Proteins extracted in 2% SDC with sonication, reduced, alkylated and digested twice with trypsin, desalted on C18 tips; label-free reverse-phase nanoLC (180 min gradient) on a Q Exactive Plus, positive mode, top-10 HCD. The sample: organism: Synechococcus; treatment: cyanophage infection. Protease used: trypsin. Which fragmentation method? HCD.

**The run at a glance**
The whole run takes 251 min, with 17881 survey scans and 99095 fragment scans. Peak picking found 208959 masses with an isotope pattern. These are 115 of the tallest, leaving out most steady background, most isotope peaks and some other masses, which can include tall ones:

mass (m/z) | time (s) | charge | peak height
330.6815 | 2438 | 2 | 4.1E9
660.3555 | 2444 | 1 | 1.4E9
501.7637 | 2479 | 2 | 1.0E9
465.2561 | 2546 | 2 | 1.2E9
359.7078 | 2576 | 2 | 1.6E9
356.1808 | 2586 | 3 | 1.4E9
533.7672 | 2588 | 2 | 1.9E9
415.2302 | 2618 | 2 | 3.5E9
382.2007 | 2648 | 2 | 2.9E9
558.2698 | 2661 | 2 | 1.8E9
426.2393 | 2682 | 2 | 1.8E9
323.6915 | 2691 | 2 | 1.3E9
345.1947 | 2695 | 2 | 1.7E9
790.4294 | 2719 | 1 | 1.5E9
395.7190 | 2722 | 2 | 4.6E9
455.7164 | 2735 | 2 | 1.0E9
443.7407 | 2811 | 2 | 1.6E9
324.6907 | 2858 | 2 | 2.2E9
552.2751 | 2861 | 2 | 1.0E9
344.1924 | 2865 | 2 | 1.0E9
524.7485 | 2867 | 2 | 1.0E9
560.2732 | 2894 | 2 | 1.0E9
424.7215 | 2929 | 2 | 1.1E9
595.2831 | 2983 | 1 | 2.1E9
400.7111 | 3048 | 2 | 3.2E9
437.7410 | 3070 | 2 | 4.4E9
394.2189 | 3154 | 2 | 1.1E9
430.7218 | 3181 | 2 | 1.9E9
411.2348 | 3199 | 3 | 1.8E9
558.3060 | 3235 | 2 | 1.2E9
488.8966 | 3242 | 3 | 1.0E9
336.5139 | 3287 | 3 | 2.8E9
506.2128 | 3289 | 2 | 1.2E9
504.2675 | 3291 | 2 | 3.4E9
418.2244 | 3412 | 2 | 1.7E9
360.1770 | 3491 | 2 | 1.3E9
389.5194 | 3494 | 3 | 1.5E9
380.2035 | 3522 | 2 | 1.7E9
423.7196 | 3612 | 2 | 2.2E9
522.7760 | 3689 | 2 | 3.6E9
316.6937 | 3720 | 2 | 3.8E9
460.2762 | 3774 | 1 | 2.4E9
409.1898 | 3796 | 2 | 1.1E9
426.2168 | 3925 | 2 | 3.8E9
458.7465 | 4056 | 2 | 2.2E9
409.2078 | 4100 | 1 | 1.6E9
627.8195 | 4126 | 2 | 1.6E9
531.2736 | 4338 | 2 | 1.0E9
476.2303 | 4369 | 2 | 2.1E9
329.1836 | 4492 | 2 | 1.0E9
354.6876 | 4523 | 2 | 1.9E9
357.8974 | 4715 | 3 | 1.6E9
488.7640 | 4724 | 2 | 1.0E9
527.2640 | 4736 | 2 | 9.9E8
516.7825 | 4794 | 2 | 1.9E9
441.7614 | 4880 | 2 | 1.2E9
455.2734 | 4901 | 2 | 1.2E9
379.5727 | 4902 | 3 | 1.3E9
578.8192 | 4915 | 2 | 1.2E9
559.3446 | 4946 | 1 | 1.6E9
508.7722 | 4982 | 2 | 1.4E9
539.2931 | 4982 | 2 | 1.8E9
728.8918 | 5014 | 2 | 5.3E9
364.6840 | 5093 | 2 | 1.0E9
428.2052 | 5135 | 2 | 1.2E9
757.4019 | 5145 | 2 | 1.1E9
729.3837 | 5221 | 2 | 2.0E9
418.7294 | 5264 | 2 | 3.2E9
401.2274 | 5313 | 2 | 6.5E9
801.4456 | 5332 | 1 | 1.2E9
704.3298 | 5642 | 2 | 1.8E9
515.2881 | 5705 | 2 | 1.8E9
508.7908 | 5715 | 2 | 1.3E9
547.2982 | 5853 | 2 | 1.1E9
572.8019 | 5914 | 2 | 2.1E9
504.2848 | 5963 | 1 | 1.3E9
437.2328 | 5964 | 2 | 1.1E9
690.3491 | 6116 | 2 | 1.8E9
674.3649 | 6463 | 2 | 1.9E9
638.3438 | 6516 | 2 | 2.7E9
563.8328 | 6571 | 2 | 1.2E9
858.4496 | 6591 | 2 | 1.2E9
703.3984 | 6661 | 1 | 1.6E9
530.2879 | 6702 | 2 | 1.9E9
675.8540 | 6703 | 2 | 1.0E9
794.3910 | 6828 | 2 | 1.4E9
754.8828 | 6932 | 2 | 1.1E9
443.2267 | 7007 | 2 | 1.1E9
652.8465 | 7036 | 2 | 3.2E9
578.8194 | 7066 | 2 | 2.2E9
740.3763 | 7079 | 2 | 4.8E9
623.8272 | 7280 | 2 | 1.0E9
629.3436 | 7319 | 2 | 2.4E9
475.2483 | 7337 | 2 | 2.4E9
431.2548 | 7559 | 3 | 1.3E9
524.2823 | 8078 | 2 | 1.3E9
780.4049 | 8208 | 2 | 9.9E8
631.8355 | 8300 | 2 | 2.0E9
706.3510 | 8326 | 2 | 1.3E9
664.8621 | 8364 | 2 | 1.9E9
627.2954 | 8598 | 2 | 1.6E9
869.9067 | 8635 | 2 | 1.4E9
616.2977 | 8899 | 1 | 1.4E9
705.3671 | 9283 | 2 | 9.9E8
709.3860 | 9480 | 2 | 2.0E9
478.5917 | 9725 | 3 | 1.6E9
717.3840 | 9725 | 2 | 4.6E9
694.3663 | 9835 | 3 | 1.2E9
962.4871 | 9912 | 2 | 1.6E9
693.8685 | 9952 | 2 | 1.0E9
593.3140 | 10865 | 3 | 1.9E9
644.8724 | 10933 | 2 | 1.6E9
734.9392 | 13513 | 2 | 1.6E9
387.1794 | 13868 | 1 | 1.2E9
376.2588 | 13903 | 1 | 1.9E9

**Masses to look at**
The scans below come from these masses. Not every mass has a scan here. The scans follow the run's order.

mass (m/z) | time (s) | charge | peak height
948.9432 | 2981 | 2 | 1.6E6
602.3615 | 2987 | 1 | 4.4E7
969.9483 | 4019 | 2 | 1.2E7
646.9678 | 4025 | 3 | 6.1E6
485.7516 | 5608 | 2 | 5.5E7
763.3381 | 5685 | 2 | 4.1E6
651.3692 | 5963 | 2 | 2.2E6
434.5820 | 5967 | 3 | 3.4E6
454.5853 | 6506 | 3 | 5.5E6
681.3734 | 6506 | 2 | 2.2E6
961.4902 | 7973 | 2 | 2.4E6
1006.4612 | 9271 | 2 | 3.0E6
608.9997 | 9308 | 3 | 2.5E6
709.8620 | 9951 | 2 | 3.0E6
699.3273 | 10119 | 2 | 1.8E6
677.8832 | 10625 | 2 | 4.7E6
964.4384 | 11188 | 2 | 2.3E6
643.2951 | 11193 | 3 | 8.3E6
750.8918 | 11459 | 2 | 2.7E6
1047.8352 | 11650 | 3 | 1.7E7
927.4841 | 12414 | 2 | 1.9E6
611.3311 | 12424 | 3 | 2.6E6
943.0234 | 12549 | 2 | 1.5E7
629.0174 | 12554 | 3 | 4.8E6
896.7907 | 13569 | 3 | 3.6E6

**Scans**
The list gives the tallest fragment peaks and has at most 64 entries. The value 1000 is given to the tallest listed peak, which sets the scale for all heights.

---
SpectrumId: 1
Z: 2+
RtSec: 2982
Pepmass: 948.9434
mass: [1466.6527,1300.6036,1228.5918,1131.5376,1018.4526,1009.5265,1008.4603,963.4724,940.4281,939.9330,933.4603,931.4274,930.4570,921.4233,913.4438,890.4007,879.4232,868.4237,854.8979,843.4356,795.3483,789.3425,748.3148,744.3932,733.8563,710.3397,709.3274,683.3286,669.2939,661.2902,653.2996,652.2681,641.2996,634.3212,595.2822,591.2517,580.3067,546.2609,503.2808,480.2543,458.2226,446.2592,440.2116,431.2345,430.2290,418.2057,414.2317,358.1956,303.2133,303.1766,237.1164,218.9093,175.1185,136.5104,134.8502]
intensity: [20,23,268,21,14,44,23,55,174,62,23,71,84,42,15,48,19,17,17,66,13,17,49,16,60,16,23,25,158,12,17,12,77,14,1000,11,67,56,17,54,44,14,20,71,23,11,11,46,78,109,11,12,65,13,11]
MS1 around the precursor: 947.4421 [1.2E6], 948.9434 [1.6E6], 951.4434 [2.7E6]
Fragment annotation:
* 175.1185 = y1
* 303.1766 = y2
* 431.2345 = y3
* 440.2116 = b8^2+
* 546.2609 = y4
* 641.2996 = a6
* 652.2681 = b6-NH3
* 661.2902 = y5
* 669.2939 = b6
* 683.3286 = y11^2+
* 789.3425 = y6
* 854.8979 = y14^2+
* 879.4232 = b8
* 890.4007 = y7
* 939.9330 = p-H2O^2+
* 940.4281 = p-NH3^2+
* 1018.4526 = y8
* 1131.5376 = y9
* 1228.5918 = y10
* 1466.6527 = b13
Candidate: TSTQNHPLQTQDDQQR
How sure: near certain

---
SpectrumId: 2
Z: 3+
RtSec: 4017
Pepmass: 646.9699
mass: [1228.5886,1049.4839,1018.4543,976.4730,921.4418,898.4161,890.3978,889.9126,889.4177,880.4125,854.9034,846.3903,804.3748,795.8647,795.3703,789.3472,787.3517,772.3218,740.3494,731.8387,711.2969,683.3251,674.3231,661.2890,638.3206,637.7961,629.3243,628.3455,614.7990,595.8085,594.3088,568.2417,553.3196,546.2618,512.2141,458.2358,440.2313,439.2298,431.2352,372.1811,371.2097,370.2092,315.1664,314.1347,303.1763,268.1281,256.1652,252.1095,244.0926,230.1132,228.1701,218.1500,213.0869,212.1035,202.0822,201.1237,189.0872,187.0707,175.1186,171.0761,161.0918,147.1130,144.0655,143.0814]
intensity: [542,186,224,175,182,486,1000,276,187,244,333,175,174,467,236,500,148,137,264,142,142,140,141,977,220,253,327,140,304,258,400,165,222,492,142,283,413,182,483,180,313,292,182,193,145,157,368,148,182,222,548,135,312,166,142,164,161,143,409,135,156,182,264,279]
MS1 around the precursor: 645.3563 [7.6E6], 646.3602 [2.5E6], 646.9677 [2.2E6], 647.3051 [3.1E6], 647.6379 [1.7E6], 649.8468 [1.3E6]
Relative to scan 1, the neutral mass is about 42.02 Da heavier. Shared peaks include scan 1's y4, y5, y6, y7, y8, y10, y11^2+ and y14^2+. Moved by the same mass: scan 1's b6 to 711.2969, b8 to 921.4418.
Fragment annotation:
* 144.0655 = b1
* 161.0918 = ST-CO internal
* 171.0761 = ST-H2O internal
* 175.1186 = y1
* 189.0872 = ST internal
* 212.1035 = TQ-H2O internal
* 213.0869 = b2-H2O
* 230.1132 = TQ internal
* 244.0926 = QD internal
* 252.1095 = NH internal
* 303.1763 = y2
* 314.1347 = b3-H2O
* 431.2352 = y3
* 546.2618 = y4
* 614.7990 = y10^2+
* 661.2890 = y5
* 674.3231 = y11-H2O^2+
* 683.3251 = y11^2+
* 711.2969 = b6
* 731.8387 = y12-NH3^2+
* 740.3494 = y12^2+
* 772.3218 = y6-NH3
* 789.3472 = y6
* 795.3703 = y13-H2O^2+
* 795.8647 = y13-NH3^2+
* 804.3748 = y13^2+
* 846.3903 = y14-NH3^2+
* 854.9034 = y14^2+
* 889.4177 = y15-H2O^2+
* 889.9126 = y15-NH3^2+
* 890.3978 = y7
* 898.4161 = y15^2+
* 921.4418 = b8
* 1018.4543 = y8
* 1228.5886 = y10
Candidate: [Acetyl]-TSTQNHPLQTQDDQQR
How sure: near certain

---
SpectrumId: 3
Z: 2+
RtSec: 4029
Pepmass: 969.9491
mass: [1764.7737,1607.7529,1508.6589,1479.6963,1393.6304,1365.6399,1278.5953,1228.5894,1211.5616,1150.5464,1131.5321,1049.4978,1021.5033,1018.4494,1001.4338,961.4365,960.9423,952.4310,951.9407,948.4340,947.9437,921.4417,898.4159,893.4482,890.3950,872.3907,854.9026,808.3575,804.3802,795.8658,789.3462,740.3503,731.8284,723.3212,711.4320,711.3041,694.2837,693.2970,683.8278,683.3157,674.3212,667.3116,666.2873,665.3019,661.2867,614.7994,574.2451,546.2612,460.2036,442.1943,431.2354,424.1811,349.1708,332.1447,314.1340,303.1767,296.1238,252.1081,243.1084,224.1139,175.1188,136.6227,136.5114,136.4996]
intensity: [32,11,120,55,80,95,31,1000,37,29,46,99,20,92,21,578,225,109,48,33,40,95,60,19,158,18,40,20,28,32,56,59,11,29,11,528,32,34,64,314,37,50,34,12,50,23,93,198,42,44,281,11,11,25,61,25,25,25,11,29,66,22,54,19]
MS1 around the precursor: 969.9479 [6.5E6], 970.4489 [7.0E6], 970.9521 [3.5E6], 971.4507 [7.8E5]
Same neutral mass as scan 2, in a different charge state and at about the same time. Recurring here: that scan's y7, y8, y10, y10^2+, y12^2+, y13^2+, y14^2+ and y15^2+.
Fragment annotation:
* 175.1188 = y1
* 224.1139 = NH-CO internal
* 243.1084 = QN internal
* 252.1081 = NH internal
* 303.1767 = y2
* 314.1340 = b3-H2O
* 332.1447 = b3
* 431.2354 = y3
* 442.1943 = b4-H2O
* 460.2036 = b4
* 546.2612 = y4
* 574.2451 = b5
* 614.7994 = y10^2+
* 661.2867 = y5
* 674.3212 = y11-H2O^2+
* 693.2970 = b6-H2O
* 694.2837 = b6-NH3
* 711.3041 = b6
* 731.8284 = y12-NH3^2+
* 740.3503 = y12^2+
* 789.3462 = y6
* 795.8658 = y13-NH3^2+
* 804.3802 = y13^2+
* 808.3575 = b7
* 854.9026 = y14^2+
* 872.3907 = y7-H2O
* 890.3950 = y7
* 893.4482 = a8
* 898.4159 = y15^2+
* 921.4417 = b8
* 960.9423 = p-H2O^2+
* 961.4365 = p-NH3^2+
* 1001.4338 = y8-NH3
* 1018.4494 = y8
* 1021.5033 = a9
* 1049.4978 = b9
* 1131.5321 = y9
* 1150.5464 = b10
* 1211.5616 = y10-NH3
* 1228.5894 = y10
* 1278.5953 = b11
* 1365.6399 = y11
* 1393.6304 = b12
* 1479.6963 = y12
* 1508.6589 = b13
* 1607.7529 = y13
* 1764.7737 = b15
Candidate: [Acetyl]-TSTQNHPLQTQDDQQR
How sure: near certain

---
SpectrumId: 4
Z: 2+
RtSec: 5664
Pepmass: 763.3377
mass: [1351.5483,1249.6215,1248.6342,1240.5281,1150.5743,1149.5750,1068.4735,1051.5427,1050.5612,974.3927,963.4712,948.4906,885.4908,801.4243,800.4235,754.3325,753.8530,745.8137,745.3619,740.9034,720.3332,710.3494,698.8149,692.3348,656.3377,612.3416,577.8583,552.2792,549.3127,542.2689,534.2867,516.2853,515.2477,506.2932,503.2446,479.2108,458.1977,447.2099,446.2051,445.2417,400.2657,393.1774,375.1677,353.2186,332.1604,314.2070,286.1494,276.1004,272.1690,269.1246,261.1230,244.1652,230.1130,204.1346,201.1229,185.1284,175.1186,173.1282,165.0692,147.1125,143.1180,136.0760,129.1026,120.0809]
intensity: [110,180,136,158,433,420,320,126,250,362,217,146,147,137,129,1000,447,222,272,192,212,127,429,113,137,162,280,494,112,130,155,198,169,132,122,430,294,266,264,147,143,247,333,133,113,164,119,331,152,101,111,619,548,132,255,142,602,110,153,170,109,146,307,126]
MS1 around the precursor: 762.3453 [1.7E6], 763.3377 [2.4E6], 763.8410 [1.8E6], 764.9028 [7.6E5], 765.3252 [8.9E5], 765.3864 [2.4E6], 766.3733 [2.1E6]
Fragment annotation:
* 120.0809 = imm. F
* 175.1186 = y1
* 269.1246 = b2-NH3
* 286.1494 = b2
* 458.1977 = b4
* 552.2792 = y4
* 698.8149 = y12^2+
* 754.3325 = p-H2O^2+
* 974.3927 = b9
* 1068.4735 = y9
* 1240.5281 = y11
* 1351.5483 = b12
Candidate: ERGDAAVC[Carbamidomethyl]DFTER
How sure: likely

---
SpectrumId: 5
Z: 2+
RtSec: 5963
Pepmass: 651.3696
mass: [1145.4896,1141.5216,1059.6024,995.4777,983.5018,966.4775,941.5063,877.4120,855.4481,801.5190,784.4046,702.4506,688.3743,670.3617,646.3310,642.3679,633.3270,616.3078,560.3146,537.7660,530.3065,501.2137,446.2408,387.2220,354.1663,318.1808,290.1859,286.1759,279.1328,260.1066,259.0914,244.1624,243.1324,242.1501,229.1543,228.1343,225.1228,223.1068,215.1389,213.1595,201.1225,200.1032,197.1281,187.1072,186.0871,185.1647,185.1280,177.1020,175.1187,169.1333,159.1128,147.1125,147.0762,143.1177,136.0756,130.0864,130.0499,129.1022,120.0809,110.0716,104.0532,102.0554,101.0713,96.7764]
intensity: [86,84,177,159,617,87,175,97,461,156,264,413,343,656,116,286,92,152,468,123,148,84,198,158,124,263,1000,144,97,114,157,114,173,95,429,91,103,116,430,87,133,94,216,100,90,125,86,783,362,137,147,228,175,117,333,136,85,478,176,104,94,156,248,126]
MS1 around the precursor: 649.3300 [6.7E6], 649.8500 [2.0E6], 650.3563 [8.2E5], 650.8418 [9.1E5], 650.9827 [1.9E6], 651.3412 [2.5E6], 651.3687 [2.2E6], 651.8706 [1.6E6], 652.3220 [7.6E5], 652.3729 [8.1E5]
Fragment annotation:
* 102.0554 = a1
* 129.1022 = y1-H2O
* 130.0864 = y1-NH3
* 147.1125 = y1
* 215.1389 = a2
* 225.1228 = b2-H2O
* 243.1324 = b2
* 354.1663 = b3-H2O
* 501.2137 = b4
* 530.3065 = y10^2+
* 642.3679 = p-H2O^2+
* 702.4506 = y7
* 801.5190 = y8
* 1059.6024 = y10
Candidate: EIEEVGGKVTLK
How sure: very likely

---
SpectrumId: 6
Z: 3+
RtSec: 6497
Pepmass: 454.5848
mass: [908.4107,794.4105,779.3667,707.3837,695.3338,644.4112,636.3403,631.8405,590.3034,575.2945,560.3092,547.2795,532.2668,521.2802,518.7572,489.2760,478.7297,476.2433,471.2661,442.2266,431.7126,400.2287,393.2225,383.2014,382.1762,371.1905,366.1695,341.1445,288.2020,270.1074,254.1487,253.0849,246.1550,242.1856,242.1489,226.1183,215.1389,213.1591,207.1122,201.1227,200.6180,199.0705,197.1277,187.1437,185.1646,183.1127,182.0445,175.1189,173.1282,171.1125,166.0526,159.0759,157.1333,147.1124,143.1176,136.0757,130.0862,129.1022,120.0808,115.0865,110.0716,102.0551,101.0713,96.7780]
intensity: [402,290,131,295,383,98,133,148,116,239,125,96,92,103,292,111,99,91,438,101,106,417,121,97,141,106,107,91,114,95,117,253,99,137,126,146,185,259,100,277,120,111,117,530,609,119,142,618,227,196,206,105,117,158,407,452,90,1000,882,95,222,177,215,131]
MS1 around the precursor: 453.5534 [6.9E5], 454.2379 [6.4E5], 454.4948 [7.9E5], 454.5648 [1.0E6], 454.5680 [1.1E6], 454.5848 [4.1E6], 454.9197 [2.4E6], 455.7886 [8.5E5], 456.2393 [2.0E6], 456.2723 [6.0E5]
Fragment annotation:
* 101.0713 = imm. Q
* 102.0551 = imm. E
* 120.0808 = imm. F
* 175.1189 = y1
* 185.1646 = a2
* 213.1591 = b2
* 246.1550 = y2
* 393.2225 = y3
* 518.7572 = y8^2+
* 521.2802 = y4
* 575.2945 = y9^2+
* 631.8405 = y10^2+
* 779.3667 = y6
* 908.4107 = y7
Candidate: VLLKEEEQFAR
How sure: near certain

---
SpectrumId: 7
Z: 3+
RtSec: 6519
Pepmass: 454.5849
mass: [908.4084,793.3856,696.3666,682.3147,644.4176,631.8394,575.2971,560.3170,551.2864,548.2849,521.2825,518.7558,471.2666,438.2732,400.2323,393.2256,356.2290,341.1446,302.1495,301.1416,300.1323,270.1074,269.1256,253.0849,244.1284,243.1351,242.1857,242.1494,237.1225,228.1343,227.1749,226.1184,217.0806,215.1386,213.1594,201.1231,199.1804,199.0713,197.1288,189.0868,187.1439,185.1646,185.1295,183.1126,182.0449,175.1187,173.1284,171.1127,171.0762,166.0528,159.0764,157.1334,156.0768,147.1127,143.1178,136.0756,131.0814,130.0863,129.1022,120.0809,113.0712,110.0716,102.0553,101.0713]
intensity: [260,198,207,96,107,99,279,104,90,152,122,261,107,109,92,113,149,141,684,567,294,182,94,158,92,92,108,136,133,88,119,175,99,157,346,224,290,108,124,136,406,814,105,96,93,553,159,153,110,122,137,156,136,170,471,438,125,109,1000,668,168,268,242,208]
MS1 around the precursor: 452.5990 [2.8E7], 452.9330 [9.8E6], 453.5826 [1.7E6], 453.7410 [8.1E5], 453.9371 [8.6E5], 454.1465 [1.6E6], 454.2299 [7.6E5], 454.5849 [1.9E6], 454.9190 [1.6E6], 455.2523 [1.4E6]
The same precursor as scan 6 and at about the same time. Recurring here: scan 6's b2, y1, y3, y4, y7, y8^2+, y9^2+ and y10^2+.
Fragment annotation:
* 101.0713 = imm. Q
* 102.0553 = imm. E
* 120.0809 = imm. F
* 175.1187 = y1
* 185.1646 = a2
* 213.1594 = b2
* 393.2256 = y3
* 518.7558 = y8^2+
* 521.2825 = y4
* 575.2971 = y9^2+
* 631.8394 = y10^2+
* 908.4084 = y7
Candidate: VLLKEEEQFAR
How sure: near certain

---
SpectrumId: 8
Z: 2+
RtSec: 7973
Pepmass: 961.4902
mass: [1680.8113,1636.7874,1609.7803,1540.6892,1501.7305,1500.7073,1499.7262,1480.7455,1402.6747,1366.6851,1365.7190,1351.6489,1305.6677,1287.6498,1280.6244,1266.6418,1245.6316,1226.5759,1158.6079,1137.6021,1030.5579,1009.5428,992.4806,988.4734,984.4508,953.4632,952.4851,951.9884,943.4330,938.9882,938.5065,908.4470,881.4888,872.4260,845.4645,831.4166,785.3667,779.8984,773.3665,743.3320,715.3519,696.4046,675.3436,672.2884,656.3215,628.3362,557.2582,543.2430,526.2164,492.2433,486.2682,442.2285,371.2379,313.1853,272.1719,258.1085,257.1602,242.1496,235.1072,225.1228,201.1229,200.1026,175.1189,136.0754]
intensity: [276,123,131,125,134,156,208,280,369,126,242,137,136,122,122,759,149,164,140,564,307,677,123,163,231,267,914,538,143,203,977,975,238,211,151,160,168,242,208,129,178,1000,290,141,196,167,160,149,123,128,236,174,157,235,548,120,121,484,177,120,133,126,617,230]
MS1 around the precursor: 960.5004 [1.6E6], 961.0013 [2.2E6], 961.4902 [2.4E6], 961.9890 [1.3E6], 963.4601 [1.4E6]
Fragment annotation:
* 175.1189 = y1
* 200.1026 = QA internal
* 225.1228 = b2-NH3
* 242.1496 = b2
* 258.1085 = EQ internal
* 272.1719 = y2
* 313.1853 = b3
* 371.2379 = y3
* 442.2285 = b4
* 486.2682 = y4
* 557.2582 = b5
* 656.3215 = b6
* 696.4046 = y6
* 785.3667 = b7
* 881.4888 = y8
* 938.5065 = y9
* 952.4851 = p-H2O^2+
* 984.4508 = b9
* 1009.5428 = y10
* 1137.6021 = y11
* 1226.5759 = b12
* 1266.6418 = y12
* 1365.7190 = y13
* 1480.7455 = y14
* 1609.7803 = y15
* 1680.8113 = y16
Candidate: IQAEDVEQAGGQPIS[Formyl]VPR
How sure: very likely

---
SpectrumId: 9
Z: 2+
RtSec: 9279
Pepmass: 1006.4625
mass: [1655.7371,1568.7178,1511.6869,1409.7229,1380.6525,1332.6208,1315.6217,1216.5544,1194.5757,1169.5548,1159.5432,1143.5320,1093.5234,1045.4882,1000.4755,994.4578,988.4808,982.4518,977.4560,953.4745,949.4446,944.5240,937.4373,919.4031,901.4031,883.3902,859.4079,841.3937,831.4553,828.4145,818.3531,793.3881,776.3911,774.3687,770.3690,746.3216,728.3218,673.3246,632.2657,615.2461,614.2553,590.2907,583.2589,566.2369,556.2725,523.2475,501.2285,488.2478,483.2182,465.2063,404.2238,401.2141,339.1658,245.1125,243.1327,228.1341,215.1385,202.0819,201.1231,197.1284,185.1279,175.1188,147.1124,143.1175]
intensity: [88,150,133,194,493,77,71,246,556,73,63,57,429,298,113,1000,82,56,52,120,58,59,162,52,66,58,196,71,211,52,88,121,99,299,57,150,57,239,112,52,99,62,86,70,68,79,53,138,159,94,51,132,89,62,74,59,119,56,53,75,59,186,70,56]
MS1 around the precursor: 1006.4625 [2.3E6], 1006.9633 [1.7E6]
Fragment annotation:
* 175.1188 = y1
* 201.1231 = TV internal
* 215.1385 = a2
* 228.1341 = IN internal
* 243.1327 = b2
* 339.1658 = b3-H2O
* 401.2141 = y3
* 488.2478 = y4
* 614.2553 = b6-H2O
* 615.2461 = b6-NH3
* 632.2657 = b6
* 673.3246 = y6
* 774.3687 = y7
* 818.3531 = b7
* 919.4031 = b8
* 937.4373 = y8
* 994.4578 = y9
* 1093.5234 = y10
* 1194.5757 = y11
* 1332.6208 = b13-CH4SO
* 1380.6525 = y12
* 1655.7371 = y15
Candidate: EINAGM[Oxidation]WTVGYTGQSPER
How sure: near certain

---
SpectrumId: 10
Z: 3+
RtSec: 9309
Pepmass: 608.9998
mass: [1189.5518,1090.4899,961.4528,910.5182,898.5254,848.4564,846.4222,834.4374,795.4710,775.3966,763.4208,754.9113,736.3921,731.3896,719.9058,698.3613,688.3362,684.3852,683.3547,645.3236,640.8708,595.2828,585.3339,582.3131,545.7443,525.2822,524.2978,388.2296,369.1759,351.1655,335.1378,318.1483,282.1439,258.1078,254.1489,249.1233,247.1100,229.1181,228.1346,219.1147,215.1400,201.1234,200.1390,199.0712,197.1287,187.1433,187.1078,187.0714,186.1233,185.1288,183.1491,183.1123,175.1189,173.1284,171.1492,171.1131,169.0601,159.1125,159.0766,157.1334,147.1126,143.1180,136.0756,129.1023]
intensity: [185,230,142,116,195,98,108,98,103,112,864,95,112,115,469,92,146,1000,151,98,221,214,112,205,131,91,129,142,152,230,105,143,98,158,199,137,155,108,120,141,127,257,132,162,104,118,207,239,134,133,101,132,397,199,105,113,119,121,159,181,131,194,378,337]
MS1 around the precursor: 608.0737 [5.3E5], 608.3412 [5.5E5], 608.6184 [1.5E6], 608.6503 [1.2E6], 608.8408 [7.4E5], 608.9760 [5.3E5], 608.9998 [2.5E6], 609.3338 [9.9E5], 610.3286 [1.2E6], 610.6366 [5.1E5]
Fragment annotation:
* 159.0766 = a2
* 169.0601 = b2-H2O
* 175.1189 = y1
* 187.0714 = b2
* 282.1439 = b3-H2O
* 369.1759 = b4-H2O
* 585.3339 = y5
* 640.8708 = y11^2+
* 684.3852 = y12^2+
* 719.9058 = y13^2+
* 754.9113 = y14-NH3^2+
* 763.4208 = y14^2+
* 795.4710 = y7
Candidate: EGLSASSLERPLPALER
How sure: near certain

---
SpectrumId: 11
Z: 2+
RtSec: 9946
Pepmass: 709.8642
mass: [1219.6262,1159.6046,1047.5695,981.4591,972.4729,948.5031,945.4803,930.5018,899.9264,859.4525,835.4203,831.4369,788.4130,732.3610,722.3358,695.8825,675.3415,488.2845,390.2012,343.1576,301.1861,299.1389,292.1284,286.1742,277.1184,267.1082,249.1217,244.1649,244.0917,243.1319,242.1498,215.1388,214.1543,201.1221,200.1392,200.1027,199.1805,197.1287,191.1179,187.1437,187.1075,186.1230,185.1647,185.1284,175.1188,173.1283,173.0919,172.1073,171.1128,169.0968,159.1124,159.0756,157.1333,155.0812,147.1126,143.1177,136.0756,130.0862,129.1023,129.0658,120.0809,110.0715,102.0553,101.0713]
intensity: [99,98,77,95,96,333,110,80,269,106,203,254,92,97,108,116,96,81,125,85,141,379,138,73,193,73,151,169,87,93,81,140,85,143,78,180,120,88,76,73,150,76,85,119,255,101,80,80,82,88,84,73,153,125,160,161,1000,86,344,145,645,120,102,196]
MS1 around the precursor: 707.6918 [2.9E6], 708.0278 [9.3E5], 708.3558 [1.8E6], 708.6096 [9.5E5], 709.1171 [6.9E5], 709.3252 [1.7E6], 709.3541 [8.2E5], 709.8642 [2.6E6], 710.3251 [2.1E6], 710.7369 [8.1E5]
Fragment annotation:
* 101.0713 = a2
* 102.0553 = imm. E
* 120.0809 = imm. F
* 129.0658 = b2
* 129.1023 = y1-H2O
* 130.0862 = y1-NH3
* 147.1126 = y1
* 172.1073 = a3
* 200.1027 = b3
* 244.0917 = GAN[Deamidated] internal
* 244.1649 = y2
* 722.3358 = y6
* 835.4203 = y7
* 948.5031 = y8
* 1047.5695 = y9
* 1219.6262 = y11
Candidate: AGAN[Deamidated]GVLLDEFSPK
How sure: near certain

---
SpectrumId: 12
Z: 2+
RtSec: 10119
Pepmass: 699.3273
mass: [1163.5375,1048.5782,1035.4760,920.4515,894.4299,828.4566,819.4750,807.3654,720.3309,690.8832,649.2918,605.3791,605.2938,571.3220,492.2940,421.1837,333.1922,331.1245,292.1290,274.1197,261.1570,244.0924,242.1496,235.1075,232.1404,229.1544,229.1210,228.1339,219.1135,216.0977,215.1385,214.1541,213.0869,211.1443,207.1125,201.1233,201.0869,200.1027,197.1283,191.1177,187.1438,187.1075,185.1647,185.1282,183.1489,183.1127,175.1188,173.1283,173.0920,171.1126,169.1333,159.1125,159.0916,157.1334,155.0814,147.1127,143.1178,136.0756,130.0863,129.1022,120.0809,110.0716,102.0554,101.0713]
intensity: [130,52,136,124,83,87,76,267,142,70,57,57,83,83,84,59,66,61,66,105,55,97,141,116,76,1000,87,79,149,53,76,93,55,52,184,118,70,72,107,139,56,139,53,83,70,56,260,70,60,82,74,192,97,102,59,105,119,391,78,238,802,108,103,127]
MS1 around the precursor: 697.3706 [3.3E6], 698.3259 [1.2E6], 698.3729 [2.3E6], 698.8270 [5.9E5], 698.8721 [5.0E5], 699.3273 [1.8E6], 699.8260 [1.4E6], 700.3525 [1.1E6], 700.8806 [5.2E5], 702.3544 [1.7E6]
Fragment annotation:
* 120.0809 = imm. F
* 175.1188 = y1
* 207.1125 = a2
* 216.0977 = SGA internal
* 235.1075 = b2
* 244.0924 = GAD internal
* 274.1197 = b3-H2O
* 292.1290 = b3
* 331.1245 = SGAD internal
* 421.1837 = y3
* 720.3309 = y6
* 807.3654 = y7
* 920.4515 = y8
* 1035.4760 = y9
* 1163.5375 = y11
Candidate: FSGADLSDALMDR
How sure: very likely

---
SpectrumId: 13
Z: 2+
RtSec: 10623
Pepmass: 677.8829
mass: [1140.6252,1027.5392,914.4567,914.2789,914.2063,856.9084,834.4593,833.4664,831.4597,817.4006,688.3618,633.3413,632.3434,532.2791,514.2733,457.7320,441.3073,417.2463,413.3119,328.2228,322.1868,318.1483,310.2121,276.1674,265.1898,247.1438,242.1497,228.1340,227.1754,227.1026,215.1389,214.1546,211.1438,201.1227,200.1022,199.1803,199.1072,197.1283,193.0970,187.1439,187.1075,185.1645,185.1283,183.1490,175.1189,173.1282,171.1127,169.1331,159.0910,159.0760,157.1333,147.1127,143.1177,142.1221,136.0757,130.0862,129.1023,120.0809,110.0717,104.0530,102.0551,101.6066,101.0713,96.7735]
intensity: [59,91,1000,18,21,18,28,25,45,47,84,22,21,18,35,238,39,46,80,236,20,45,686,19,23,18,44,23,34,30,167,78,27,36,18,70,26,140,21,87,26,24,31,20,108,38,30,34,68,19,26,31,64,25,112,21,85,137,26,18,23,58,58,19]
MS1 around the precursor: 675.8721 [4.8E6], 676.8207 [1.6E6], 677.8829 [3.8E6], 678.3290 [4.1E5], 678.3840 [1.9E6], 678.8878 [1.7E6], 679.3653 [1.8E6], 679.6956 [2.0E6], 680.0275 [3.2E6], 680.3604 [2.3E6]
Fragment annotation:
* 102.0551 = imm. E
* 175.1189 = y1
* 183.1490 = LP-CO internal
* 187.1439 = a2
* 197.1283 = b2-H2O
* 199.1072 = PE-CO internal
* 199.1803 = LL-CO internal
* 211.1438 = LP internal
* 215.1389 = b2
* 227.1026 = PE internal
* 227.1754 = LL internal
* 310.2121 = b3-H2O
* 328.2228 = b3
* 413.3119 = a4
* 417.2463 = y3
* 441.3073 = b4
* 457.7320 = y8^2+
* 514.2733 = y9^2+
* 688.3618 = y6
* 817.4006 = y7
* 914.4567 = y8
* 1027.5392 = y9
* 1140.6252 = y10
Candidate: LTLLPEGVDLER
How sure: near certain

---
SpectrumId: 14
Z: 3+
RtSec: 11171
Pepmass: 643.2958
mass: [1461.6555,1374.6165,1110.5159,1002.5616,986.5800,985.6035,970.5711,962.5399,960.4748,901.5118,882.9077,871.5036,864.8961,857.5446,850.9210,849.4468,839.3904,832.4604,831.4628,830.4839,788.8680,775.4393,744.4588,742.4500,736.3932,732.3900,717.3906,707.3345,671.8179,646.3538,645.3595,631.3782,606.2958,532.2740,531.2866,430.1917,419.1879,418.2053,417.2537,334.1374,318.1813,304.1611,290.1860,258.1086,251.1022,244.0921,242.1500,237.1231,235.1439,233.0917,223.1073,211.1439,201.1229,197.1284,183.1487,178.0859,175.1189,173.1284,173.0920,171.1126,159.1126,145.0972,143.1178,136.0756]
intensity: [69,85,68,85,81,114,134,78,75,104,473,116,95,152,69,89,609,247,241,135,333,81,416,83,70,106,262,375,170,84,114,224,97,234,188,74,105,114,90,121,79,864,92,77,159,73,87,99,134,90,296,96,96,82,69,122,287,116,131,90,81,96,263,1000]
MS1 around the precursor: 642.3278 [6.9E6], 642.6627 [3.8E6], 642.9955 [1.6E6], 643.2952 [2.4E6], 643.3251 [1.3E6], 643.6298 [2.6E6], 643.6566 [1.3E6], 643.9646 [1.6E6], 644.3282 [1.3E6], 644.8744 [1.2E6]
Fragment annotation:
* 136.0756 = imm. Y
* 173.1284 = SI-CO internal
* 175.1189 = y1
* 201.1229 = SI internal
* 223.1073 = a2
* 233.0917 = b2-H2O
* 242.1500 = LAG internal
* 251.1022 = b2
* 304.1611 = y2
* 334.1374 = b3-H2O
* 419.1879 = y3
* 532.2740 = y4
* 606.2958 = y11^2+
* 645.3595 = y5
* 671.8179 = y12^2+
* 707.3345 = y13^2+
* 732.3900 = y6
* 788.8680 = y14^2+
* 839.3904 = y15^2+
* 882.9077 = y16^2+
Candidate: YSTYAMLAGDTSILDER with a sodium ion in place of a proton (+21.982 Da); the site is not settled
How sure: very likely

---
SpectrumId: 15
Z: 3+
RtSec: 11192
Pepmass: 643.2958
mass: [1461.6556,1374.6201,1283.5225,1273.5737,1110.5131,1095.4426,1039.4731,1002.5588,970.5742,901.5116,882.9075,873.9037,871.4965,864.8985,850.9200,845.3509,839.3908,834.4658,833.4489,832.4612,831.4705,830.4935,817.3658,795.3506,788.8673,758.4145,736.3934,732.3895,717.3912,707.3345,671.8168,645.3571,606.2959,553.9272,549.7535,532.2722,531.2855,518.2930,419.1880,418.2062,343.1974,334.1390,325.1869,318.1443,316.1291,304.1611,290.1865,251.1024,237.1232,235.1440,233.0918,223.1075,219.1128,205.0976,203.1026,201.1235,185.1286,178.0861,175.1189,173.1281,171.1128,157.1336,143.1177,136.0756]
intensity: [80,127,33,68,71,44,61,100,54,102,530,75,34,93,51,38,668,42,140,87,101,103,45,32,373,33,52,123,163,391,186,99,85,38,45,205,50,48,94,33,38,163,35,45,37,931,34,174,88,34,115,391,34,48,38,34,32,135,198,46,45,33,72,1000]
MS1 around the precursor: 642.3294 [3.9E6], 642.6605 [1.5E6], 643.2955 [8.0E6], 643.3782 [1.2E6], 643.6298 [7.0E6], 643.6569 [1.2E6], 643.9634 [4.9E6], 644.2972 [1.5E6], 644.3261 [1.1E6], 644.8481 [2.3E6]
The same precursor as scan 14 and at about the same time. Recurring here: that scan's y5, y6, y11^2+, y12^2+, y13^2+, y14^2+, y15^2+ and y16^2+.
Fragment annotation:
* 136.0756 = imm. Y
* 157.1336 = LA-CO internal
* 173.1281 = SI-CO internal
* 175.1189 = y1
* 185.1286 = LA internal
* 201.1235 = SI internal
* 223.1075 = a2
* 233.0918 = b2-H2O
* 251.1024 = b2
* 304.1611 = y2
* 334.1390 = b3-H2O
* 419.1880 = y3
* 532.2722 = y4
* 549.7535 = y10^2+
* 606.2959 = y11^2+
* 645.3571 = y5
* 671.8168 = y12^2+
* 707.3345 = y13^2+
* 732.3895 = y6
* 788.8673 = y14^2+
* 839.3908 = y15^2+
* 873.9037 = y16-H2O^2+
* 882.9075 = y16^2+
* 1095.4426 = b10
* 1283.5225 = b12
Candidate: YSTYAMLAGDTSILDER, carrying a sodium ion in place of a proton (+21.982 Da) at an undetermined site
How sure: very likely

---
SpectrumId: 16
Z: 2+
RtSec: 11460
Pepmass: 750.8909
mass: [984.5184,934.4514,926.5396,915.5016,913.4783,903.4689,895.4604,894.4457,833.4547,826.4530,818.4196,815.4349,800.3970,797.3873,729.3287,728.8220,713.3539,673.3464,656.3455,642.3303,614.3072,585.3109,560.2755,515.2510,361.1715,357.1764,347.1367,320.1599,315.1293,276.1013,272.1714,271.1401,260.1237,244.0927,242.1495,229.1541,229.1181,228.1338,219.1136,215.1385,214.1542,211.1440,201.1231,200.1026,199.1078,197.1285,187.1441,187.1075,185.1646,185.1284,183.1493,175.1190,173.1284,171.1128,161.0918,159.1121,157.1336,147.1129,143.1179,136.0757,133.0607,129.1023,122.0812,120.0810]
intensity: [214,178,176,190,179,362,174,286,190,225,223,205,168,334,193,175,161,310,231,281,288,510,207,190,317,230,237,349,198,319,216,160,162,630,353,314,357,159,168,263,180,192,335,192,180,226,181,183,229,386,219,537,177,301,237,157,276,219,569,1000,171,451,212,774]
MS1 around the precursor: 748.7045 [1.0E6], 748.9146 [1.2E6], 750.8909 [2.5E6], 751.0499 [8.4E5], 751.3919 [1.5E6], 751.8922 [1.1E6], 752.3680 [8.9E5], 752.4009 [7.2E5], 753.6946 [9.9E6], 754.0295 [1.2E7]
Fragment annotation:
* 157.1336 = a2
* 161.0918 = y2
* 185.1284 = b2
* 271.1401 = y3-H2O
* 656.3455 = b6
* 713.3539 = b7
* 826.4530 = b8
* 895.4604 = b9-H2O
* 913.4783 = b9
* 984.5184 = b10
Candidate: IAPTLC[Carbamidomethyl]GLSALDQAA
How sure: very likely

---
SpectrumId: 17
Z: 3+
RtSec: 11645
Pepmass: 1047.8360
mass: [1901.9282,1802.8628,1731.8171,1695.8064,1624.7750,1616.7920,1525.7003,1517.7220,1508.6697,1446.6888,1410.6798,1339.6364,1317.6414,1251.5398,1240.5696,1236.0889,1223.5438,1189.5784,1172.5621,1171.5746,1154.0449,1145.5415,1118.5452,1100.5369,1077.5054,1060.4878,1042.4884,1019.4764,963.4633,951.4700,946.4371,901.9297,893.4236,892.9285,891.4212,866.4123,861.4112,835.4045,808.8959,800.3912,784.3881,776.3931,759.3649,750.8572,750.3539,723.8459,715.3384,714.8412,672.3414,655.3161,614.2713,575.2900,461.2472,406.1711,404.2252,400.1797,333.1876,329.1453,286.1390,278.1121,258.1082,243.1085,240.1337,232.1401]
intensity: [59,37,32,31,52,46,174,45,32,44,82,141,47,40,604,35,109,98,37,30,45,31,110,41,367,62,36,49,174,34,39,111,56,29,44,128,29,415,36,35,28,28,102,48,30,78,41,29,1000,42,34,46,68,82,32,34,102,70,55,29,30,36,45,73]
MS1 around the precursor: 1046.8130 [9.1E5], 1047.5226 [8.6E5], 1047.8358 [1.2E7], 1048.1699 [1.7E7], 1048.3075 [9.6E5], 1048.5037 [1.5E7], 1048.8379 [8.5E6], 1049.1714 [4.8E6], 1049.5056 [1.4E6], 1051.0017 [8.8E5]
Fragment annotation:
* 232.1401 = y2
* 240.1337 = b2-H2O
* 243.1085 = NQ internal
* 258.1082 = QE internal
* 278.1121 = NY internal
* 286.1390 = AVD internal
* 329.1453 = AQE internal
* 333.1876 = y3
* 400.1797 = AQEA internal
* 404.2252 = y4
* 406.1711 = YNQ internal
* 461.2472 = y5
* 575.2900 = y6
* 655.3161 = y7-NH3
* 672.3414 = y7
* 714.8412 = b13-H2O^2+
* 715.3384 = b13-NH3^2+
* 723.8459 = b13^2+
* 750.3539 = b14-H2O^2+
* 750.8572 = b14-NH3^2+
* 759.3649 = b14^2+
* 776.3931 = b7
* 800.3912 = b15-NH3^2+
* 808.8959 = b15^2+
* 835.4045 = y8
* 866.4123 = b16^2+
* 891.4212 = b8
* 892.9285 = b17-H2O^2+
* 893.4236 = b17-NH3^2+
* 901.9297 = b17^2+
* 946.4371 = y9-NH3
* 951.4700 = b18^2+
* 963.4633 = y9
* 1019.4764 = b9
* 1060.4878 = y10-NH3
* 1077.5054 = y10
* 1100.5369 = b10-H2O
* 1118.5452 = b10
* 1145.5415 = b21-NH3^2+
* 1154.0449 = b21^2+
* 1171.5746 = b11-H2O
* 1172.5621 = b11-NH3
* 1189.5784 = b11
* 1223.5438 = y11-NH3
* 1240.5696 = y11
* 1317.6414 = b12
* 1339.6364 = y12
* 1410.6798 = y13
* 1446.6888 = b13
* 1508.6697 = y14-NH3
* 1517.7220 = b14
* 1525.7003 = y14
* 1616.7920 = b15
* 1624.7750 = y15
* 1695.8064 = y16
* 1731.8171 = b16
* 1802.8628 = b17
* 1901.9282 = b18
Candidate: EKLAGNYDQVAQEAVDAVYNQYPNGATGR
How sure: near certain

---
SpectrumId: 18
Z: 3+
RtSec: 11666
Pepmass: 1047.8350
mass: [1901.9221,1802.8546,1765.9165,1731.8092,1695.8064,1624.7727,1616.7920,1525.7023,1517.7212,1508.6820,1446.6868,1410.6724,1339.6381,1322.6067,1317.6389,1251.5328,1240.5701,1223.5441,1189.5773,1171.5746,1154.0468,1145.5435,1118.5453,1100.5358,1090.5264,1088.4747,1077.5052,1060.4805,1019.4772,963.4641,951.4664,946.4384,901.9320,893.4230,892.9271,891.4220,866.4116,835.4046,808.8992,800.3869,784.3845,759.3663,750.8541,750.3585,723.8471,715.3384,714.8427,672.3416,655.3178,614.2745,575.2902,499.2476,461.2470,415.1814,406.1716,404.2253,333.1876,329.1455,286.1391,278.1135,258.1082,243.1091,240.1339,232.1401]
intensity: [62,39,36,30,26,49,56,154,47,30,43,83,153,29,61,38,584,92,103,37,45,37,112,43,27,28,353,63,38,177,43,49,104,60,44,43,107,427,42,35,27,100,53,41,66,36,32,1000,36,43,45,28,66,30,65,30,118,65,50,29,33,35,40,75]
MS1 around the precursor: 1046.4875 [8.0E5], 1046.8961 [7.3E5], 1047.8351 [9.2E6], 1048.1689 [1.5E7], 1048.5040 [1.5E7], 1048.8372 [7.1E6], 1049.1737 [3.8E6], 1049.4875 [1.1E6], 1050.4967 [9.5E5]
Same precursor as scan 17 and at about the same time. Recurring here: that scan's y9, y10, y11, y12, y13, y14, y15 and y16.
Fragment annotation:
* 232.1401 = y2
* 240.1339 = b2-H2O
* 243.1091 = NQ internal
* 258.1082 = QE internal
* 278.1135 = NY internal
* 286.1391 = AVD internal
* 329.1455 = AQE internal
* 333.1876 = y3
* 404.2253 = y4
* 406.1716 = YNQ internal
* 415.1814 = EAVD internal
* 461.2470 = y5
* 575.2902 = y6
* 655.3178 = y7-NH3
* 672.3416 = y7
* 714.8427 = b13-H2O^2+
* 715.3384 = b13-NH3^2+
* 723.8471 = b13^2+
* 750.3585 = b14-H2O^2+
* 750.8541 = b14-NH3^2+
* 759.3663 = b14^2+
* 800.3869 = b15-NH3^2+
* 808.8992 = b15^2+
* 835.4046 = y8
* 866.4116 = b16^2+
* 891.4220 = b8
* 892.9271 = b17-H2O^2+
* 893.4230 = b17-NH3^2+
* 901.9320 = b17^2+
* 946.4384 = y9-NH3
* 951.4664 = b18^2+
* 963.4641 = y9
* 1019.4772 = b9
* 1060.4805 = y10-NH3
* 1077.5052 = y10
* 1100.5358 = b10-H2O
* 1118.5453 = b10
* 1145.5435 = b21-NH3^2+
* 1154.0468 = b21^2+
* 1171.5746 = b11-H2O
* 1189.5773 = b11
* 1223.5441 = y11-NH3
* 1240.5701 = y11
* 1317.6389 = b12
* 1322.6067 = y12-NH3
* 1339.6381 = y12
* 1410.6724 = y13
* 1446.6868 = b13
* 1508.6820 = y14-NH3
* 1517.7212 = b14
* 1525.7023 = y14
* 1616.7920 = b15
* 1624.7727 = y15
* 1695.8064 = y16
* 1731.8092 = b16
* 1802.8546 = b17
* 1901.9221 = b18
Candidate: EKLAGNYDQVAQEAVDAVYNQYPNGATGR
How sure: near certain

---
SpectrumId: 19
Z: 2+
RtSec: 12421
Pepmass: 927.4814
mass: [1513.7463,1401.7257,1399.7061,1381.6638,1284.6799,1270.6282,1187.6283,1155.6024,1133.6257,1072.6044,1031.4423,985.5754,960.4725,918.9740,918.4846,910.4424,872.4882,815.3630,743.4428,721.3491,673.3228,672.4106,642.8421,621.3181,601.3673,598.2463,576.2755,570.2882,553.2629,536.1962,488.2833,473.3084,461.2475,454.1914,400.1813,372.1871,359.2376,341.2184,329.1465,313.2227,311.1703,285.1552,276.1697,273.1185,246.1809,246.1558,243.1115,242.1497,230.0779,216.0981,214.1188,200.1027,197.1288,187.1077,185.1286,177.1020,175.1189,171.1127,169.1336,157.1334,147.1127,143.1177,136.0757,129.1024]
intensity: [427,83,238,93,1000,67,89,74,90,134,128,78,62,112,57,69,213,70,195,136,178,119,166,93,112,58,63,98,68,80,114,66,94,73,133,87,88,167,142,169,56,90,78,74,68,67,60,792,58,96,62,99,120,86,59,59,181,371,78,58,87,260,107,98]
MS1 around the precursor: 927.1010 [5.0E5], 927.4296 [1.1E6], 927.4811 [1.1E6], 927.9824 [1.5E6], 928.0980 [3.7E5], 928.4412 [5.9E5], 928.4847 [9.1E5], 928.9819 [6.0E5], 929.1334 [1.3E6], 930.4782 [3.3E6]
Fragment annotation:
* 129.1024 = y1-H2O
* 147.1127 = y1
* 216.0981 = b2
* 246.1809 = y2
* 273.1185 = b3
* 372.1871 = b4
* 473.3084 = y4
* 721.3491 = b7
* 918.4846 = p-H2O^2+
* 918.9740 = p-NH3^2+
* 1133.6257 = y10
* 1270.6282 = y11
* 1381.6638 = b13
Candidate: NTGVLVDPSTLFDVQVK + a sodium ion in place of a proton (+21.982 Da) (site open)
How sure: toss-up

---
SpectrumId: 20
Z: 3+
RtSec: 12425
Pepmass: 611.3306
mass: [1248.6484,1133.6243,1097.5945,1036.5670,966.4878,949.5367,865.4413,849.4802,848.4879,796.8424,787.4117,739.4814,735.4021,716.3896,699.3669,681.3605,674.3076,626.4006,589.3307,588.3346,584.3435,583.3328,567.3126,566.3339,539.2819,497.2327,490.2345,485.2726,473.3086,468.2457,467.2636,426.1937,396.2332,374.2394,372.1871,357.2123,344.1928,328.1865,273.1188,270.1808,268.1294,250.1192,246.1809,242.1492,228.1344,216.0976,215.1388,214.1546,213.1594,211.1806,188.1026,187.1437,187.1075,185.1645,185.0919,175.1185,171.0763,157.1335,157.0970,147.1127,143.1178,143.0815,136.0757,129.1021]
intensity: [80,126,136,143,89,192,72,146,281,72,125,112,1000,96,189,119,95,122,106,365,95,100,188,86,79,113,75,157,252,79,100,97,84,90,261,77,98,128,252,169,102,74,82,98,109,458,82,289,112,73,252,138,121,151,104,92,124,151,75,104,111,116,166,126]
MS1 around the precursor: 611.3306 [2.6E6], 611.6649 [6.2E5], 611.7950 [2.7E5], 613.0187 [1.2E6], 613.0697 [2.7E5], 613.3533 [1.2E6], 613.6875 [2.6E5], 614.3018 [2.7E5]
Fragment annotation:
* 129.1021 = y1-H2O
* 147.1127 = y1
* 157.0970 = GV internal
* 185.0919 = PS internal
* 185.1645 = VL-CO internal
* 187.1437 = TL-CO internal
* 188.1026 = a2
* 213.1594 = VL internal
* 215.1388 = TL internal
* 216.0976 = b2
* 228.1344 = VQ internal
* 246.1809 = y2
* 270.1808 = GVL internal
* 273.1188 = b3
* 328.1865 = LVD internal
* 344.1928 = a4
* 357.2123 = y3-NH3
* 372.1871 = b4
* 374.2394 = y3
* 467.2636 = b5-H2O
* 468.2457 = b5-NH3
* 473.3086 = y4
* 485.2726 = b5
* 566.3339 = b6-H2O
* 567.3126 = y10^2+
* 584.3435 = b6
* 588.3346 = y5
* 681.3605 = b7-H2O
* 699.3669 = b7
* 735.4021 = y6
* 848.4879 = y7
* 865.4413 = b9-H2O
* 949.5367 = y8
* 966.4878 = b10-H2O
* 1036.5670 = y9
* 1133.6243 = y10
* 1248.6484 = y11
Candidate: NTGVLVDPSTLFDVQVK
How sure: near certain

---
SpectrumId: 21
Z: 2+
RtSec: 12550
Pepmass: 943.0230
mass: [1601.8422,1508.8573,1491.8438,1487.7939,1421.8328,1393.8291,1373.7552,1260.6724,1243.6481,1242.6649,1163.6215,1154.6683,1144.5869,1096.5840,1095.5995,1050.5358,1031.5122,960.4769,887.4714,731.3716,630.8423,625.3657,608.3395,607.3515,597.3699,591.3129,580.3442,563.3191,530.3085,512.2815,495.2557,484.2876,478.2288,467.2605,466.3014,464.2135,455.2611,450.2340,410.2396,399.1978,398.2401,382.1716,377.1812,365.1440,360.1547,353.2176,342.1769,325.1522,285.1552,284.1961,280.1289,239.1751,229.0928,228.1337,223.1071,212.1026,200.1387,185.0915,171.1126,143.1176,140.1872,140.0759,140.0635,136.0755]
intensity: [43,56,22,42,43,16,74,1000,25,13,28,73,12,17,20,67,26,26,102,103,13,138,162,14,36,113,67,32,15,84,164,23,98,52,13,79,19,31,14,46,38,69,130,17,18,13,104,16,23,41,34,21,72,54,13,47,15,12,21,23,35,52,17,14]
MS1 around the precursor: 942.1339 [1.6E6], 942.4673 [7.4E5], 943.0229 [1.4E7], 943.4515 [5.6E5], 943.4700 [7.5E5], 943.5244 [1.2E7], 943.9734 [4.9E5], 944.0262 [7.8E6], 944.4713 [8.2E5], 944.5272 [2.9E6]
Fragment annotation:
* 136.0755 = imm. Y
* 143.1176 = a2
* 171.1126 = b2
* 185.0915 = SP internal
* 200.1387 = IN-CO internal
* 212.1026 = PN internal
* 228.1337 = IN internal
* 229.0928 = NN internal
* 280.1289 = y2
* 284.1961 = b3
* 342.1769 = INN internal
* 360.1547 = y3-NH3
* 377.1812 = y3
* 398.2401 = b4
* 455.2611 = LINN internal
* 464.2135 = y4
* 484.2876 = a5
* 495.2557 = b5-NH3
* 512.2815 = b5
* 530.3085 = PLYR internal
* 597.3699 = a6
* 607.3515 = b6-H2O
* 608.3395 = b6-NH3
* 625.3657 = b6
* 630.8423 = y11^2+
* 731.3716 = y7
* 887.4714 = y8
* 1050.5358 = y9
* 1154.6683 = b10
* 1163.6215 = y10
* 1242.6649 = y11-H2O
* 1243.6481 = y11-NH3
* 1260.6724 = y11
* 1373.7552 = y12
* 1393.8291 = a13
* 1421.8328 = b13
* 1487.7939 = y13
* 1491.8438 = b14-NH3
* 1508.8573 = b14
* 1601.8422 = y14
Candidate: GLINNLPLYRPGISPNF
How sure: near certain

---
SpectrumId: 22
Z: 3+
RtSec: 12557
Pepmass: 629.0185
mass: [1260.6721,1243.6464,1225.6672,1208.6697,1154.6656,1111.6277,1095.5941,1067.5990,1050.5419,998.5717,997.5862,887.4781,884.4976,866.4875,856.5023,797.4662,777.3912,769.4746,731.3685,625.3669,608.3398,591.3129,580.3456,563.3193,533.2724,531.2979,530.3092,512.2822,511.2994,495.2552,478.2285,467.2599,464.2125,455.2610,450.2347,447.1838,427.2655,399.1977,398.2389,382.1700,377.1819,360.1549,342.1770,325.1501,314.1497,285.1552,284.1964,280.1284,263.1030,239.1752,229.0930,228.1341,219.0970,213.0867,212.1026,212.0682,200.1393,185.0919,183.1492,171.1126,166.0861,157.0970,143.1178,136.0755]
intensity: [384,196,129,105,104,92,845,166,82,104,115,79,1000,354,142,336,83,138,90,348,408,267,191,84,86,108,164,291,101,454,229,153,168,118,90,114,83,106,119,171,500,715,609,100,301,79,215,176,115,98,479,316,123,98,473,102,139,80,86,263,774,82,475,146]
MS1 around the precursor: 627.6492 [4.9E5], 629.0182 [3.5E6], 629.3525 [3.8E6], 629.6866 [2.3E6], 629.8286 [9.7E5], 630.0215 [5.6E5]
Same neutral mass as scan 21, in a different charge state and at about the same time. The peaks in common include scan 21's b10, y2, y3, y4, y7, y8, y9 and y11.
Fragment annotation:
* 136.0755 = imm. Y
* 143.1178 = a2
* 157.0970 = SP-CO internal
* 166.0861 = y1
* 171.1126 = b2
* 185.0919 = SP internal
* 200.1393 = IN-CO internal
* 212.1026 = PN internal
* 228.1341 = IN internal
* 229.0930 = NN internal
* 263.1030 = y2-NH3
* 280.1284 = y2
* 284.1964 = b3
* 342.1770 = INN internal
* 360.1549 = y3-NH3
* 377.1819 = y3
* 398.2389 = b4
* 447.1838 = y4-NH3
* 455.2610 = LINN internal
* 464.2125 = y4
* 495.2552 = b5-NH3
* 512.2822 = b5
* 530.3092 = PLYR internal
* 608.3398 = b6-NH3
* 625.3669 = b6
* 731.3685 = y7
* 887.4781 = y8
* 998.5717 = b9
* 1050.5419 = y9
* 1154.6656 = b10
* 1243.6464 = y11-NH3
* 1260.6721 = y11
Candidate: GLINNLPLYRPGISPNF
How sure: near certain

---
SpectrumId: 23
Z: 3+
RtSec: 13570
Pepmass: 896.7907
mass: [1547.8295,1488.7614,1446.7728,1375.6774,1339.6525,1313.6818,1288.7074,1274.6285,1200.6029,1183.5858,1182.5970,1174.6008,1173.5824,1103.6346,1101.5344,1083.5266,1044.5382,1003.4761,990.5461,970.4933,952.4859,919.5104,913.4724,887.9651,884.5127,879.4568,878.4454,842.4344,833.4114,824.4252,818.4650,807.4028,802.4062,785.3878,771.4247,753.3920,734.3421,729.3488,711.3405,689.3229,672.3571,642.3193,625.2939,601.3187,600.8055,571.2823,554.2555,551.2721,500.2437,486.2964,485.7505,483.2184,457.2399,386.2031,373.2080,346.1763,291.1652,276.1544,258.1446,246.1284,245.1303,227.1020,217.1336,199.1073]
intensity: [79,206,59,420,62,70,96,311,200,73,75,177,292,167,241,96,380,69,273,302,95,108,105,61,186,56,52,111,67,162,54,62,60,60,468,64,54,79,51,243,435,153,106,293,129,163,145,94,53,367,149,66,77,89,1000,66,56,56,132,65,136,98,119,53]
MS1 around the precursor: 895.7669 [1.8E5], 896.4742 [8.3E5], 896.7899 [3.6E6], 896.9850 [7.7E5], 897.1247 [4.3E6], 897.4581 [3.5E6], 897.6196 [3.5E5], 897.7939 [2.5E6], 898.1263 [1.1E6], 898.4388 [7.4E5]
Fragment annotation:
* 199.1073 = PE-CO internal
* 227.1020 = PE internal
* 258.1446 = b3
* 276.1544 = y2
* 373.2080 = y3
* 386.2031 = b4
* 483.2184 = b5-NH3
* 486.2964 = y4
* 500.2437 = b5
* 554.2555 = b6-NH3
* 571.2823 = b6
* 601.3187 = y5
* 625.2939 = b7-NH3
* 642.3193 = b7
* 672.3571 = y6
* 711.3405 = b8-H2O
* 729.3488 = b8
* 771.4247 = y7
* 824.4252 = b9-H2O
* 842.4344 = b9
* 884.5127 = y8
* 913.4724 = b10
* 952.4859 = b11-H2O
* 970.4933 = b11
* 1044.5382 = y9
* 1083.5266 = b12-H2O
* 1101.5344 = b12
* 1173.5824 = y10
* 1182.5970 = b13-H2O
* 1183.5858 = b13-NH3
* 1200.6029 = b13
* 1274.6285 = y11
* 1313.6818 = b14
* 1375.6774 = y12
* 1488.7614 = y13
Candidate: SGLQNAASIAGMVLTTEC[Carbamidomethyl]IVADLPEK
How sure: near certain

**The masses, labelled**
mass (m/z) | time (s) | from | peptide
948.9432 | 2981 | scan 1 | TSTQNHPLQTQDDQQR
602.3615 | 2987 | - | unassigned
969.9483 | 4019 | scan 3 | [Acetyl]-TSTQNHPLQTQDDQQR
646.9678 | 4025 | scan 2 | [Acetyl]-TSTQNHPLQTQDDQQR
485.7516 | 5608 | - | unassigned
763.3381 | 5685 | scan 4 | ERGDAAVC[Carbamidomethyl]DFTER (uncertain)
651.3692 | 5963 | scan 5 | EIEEVGGKVTLK
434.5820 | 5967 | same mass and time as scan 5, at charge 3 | EIEEVGGKVTLK
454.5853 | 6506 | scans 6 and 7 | VLLKEEEQFAR
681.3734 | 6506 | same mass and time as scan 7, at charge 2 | VLLKEEEQFAR
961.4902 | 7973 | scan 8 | IQAEDVEQAGGQPIS[Formyl]VPR
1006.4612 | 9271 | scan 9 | EINAGM[Oxidation]WTVGYTGQSPER
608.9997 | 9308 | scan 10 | EGLSASSLERPLPALER
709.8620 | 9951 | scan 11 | AGAN[Deamidated]GVLLDEFSPK
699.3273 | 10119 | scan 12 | FSGADLSDALMDR
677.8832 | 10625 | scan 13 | LTLLPEGVDLER
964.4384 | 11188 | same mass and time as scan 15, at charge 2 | YSTYAMLAGDTSILDER plus a sodium ion in place of a proton (+21.982 Da), site not determined
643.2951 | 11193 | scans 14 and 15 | YSTYAMLAGDTSILDER and a sodium ion in place of a proton (+21.982 Da), position not fixed by the fragments
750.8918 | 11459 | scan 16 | IAPTLC[Carbamidomethyl]GLSALDQAA
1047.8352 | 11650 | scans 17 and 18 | EKLAGNYDQVAQEAVDAVYNQYPNGATGR
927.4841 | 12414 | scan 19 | NTGVLVDPSTLFDVQVK + a sodium ion in place of a proton (+21.982 Da) (site open) (only a guess)
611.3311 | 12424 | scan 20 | NTGVLVDPSTLFDVQVK
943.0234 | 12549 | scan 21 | GLINNLPLYRPGISPNF
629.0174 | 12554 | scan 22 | GLINNLPLYRPGISPNF
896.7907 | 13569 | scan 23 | SGLQNAASIAGMVLTTEC[Carbamidomethyl]IVADLPEK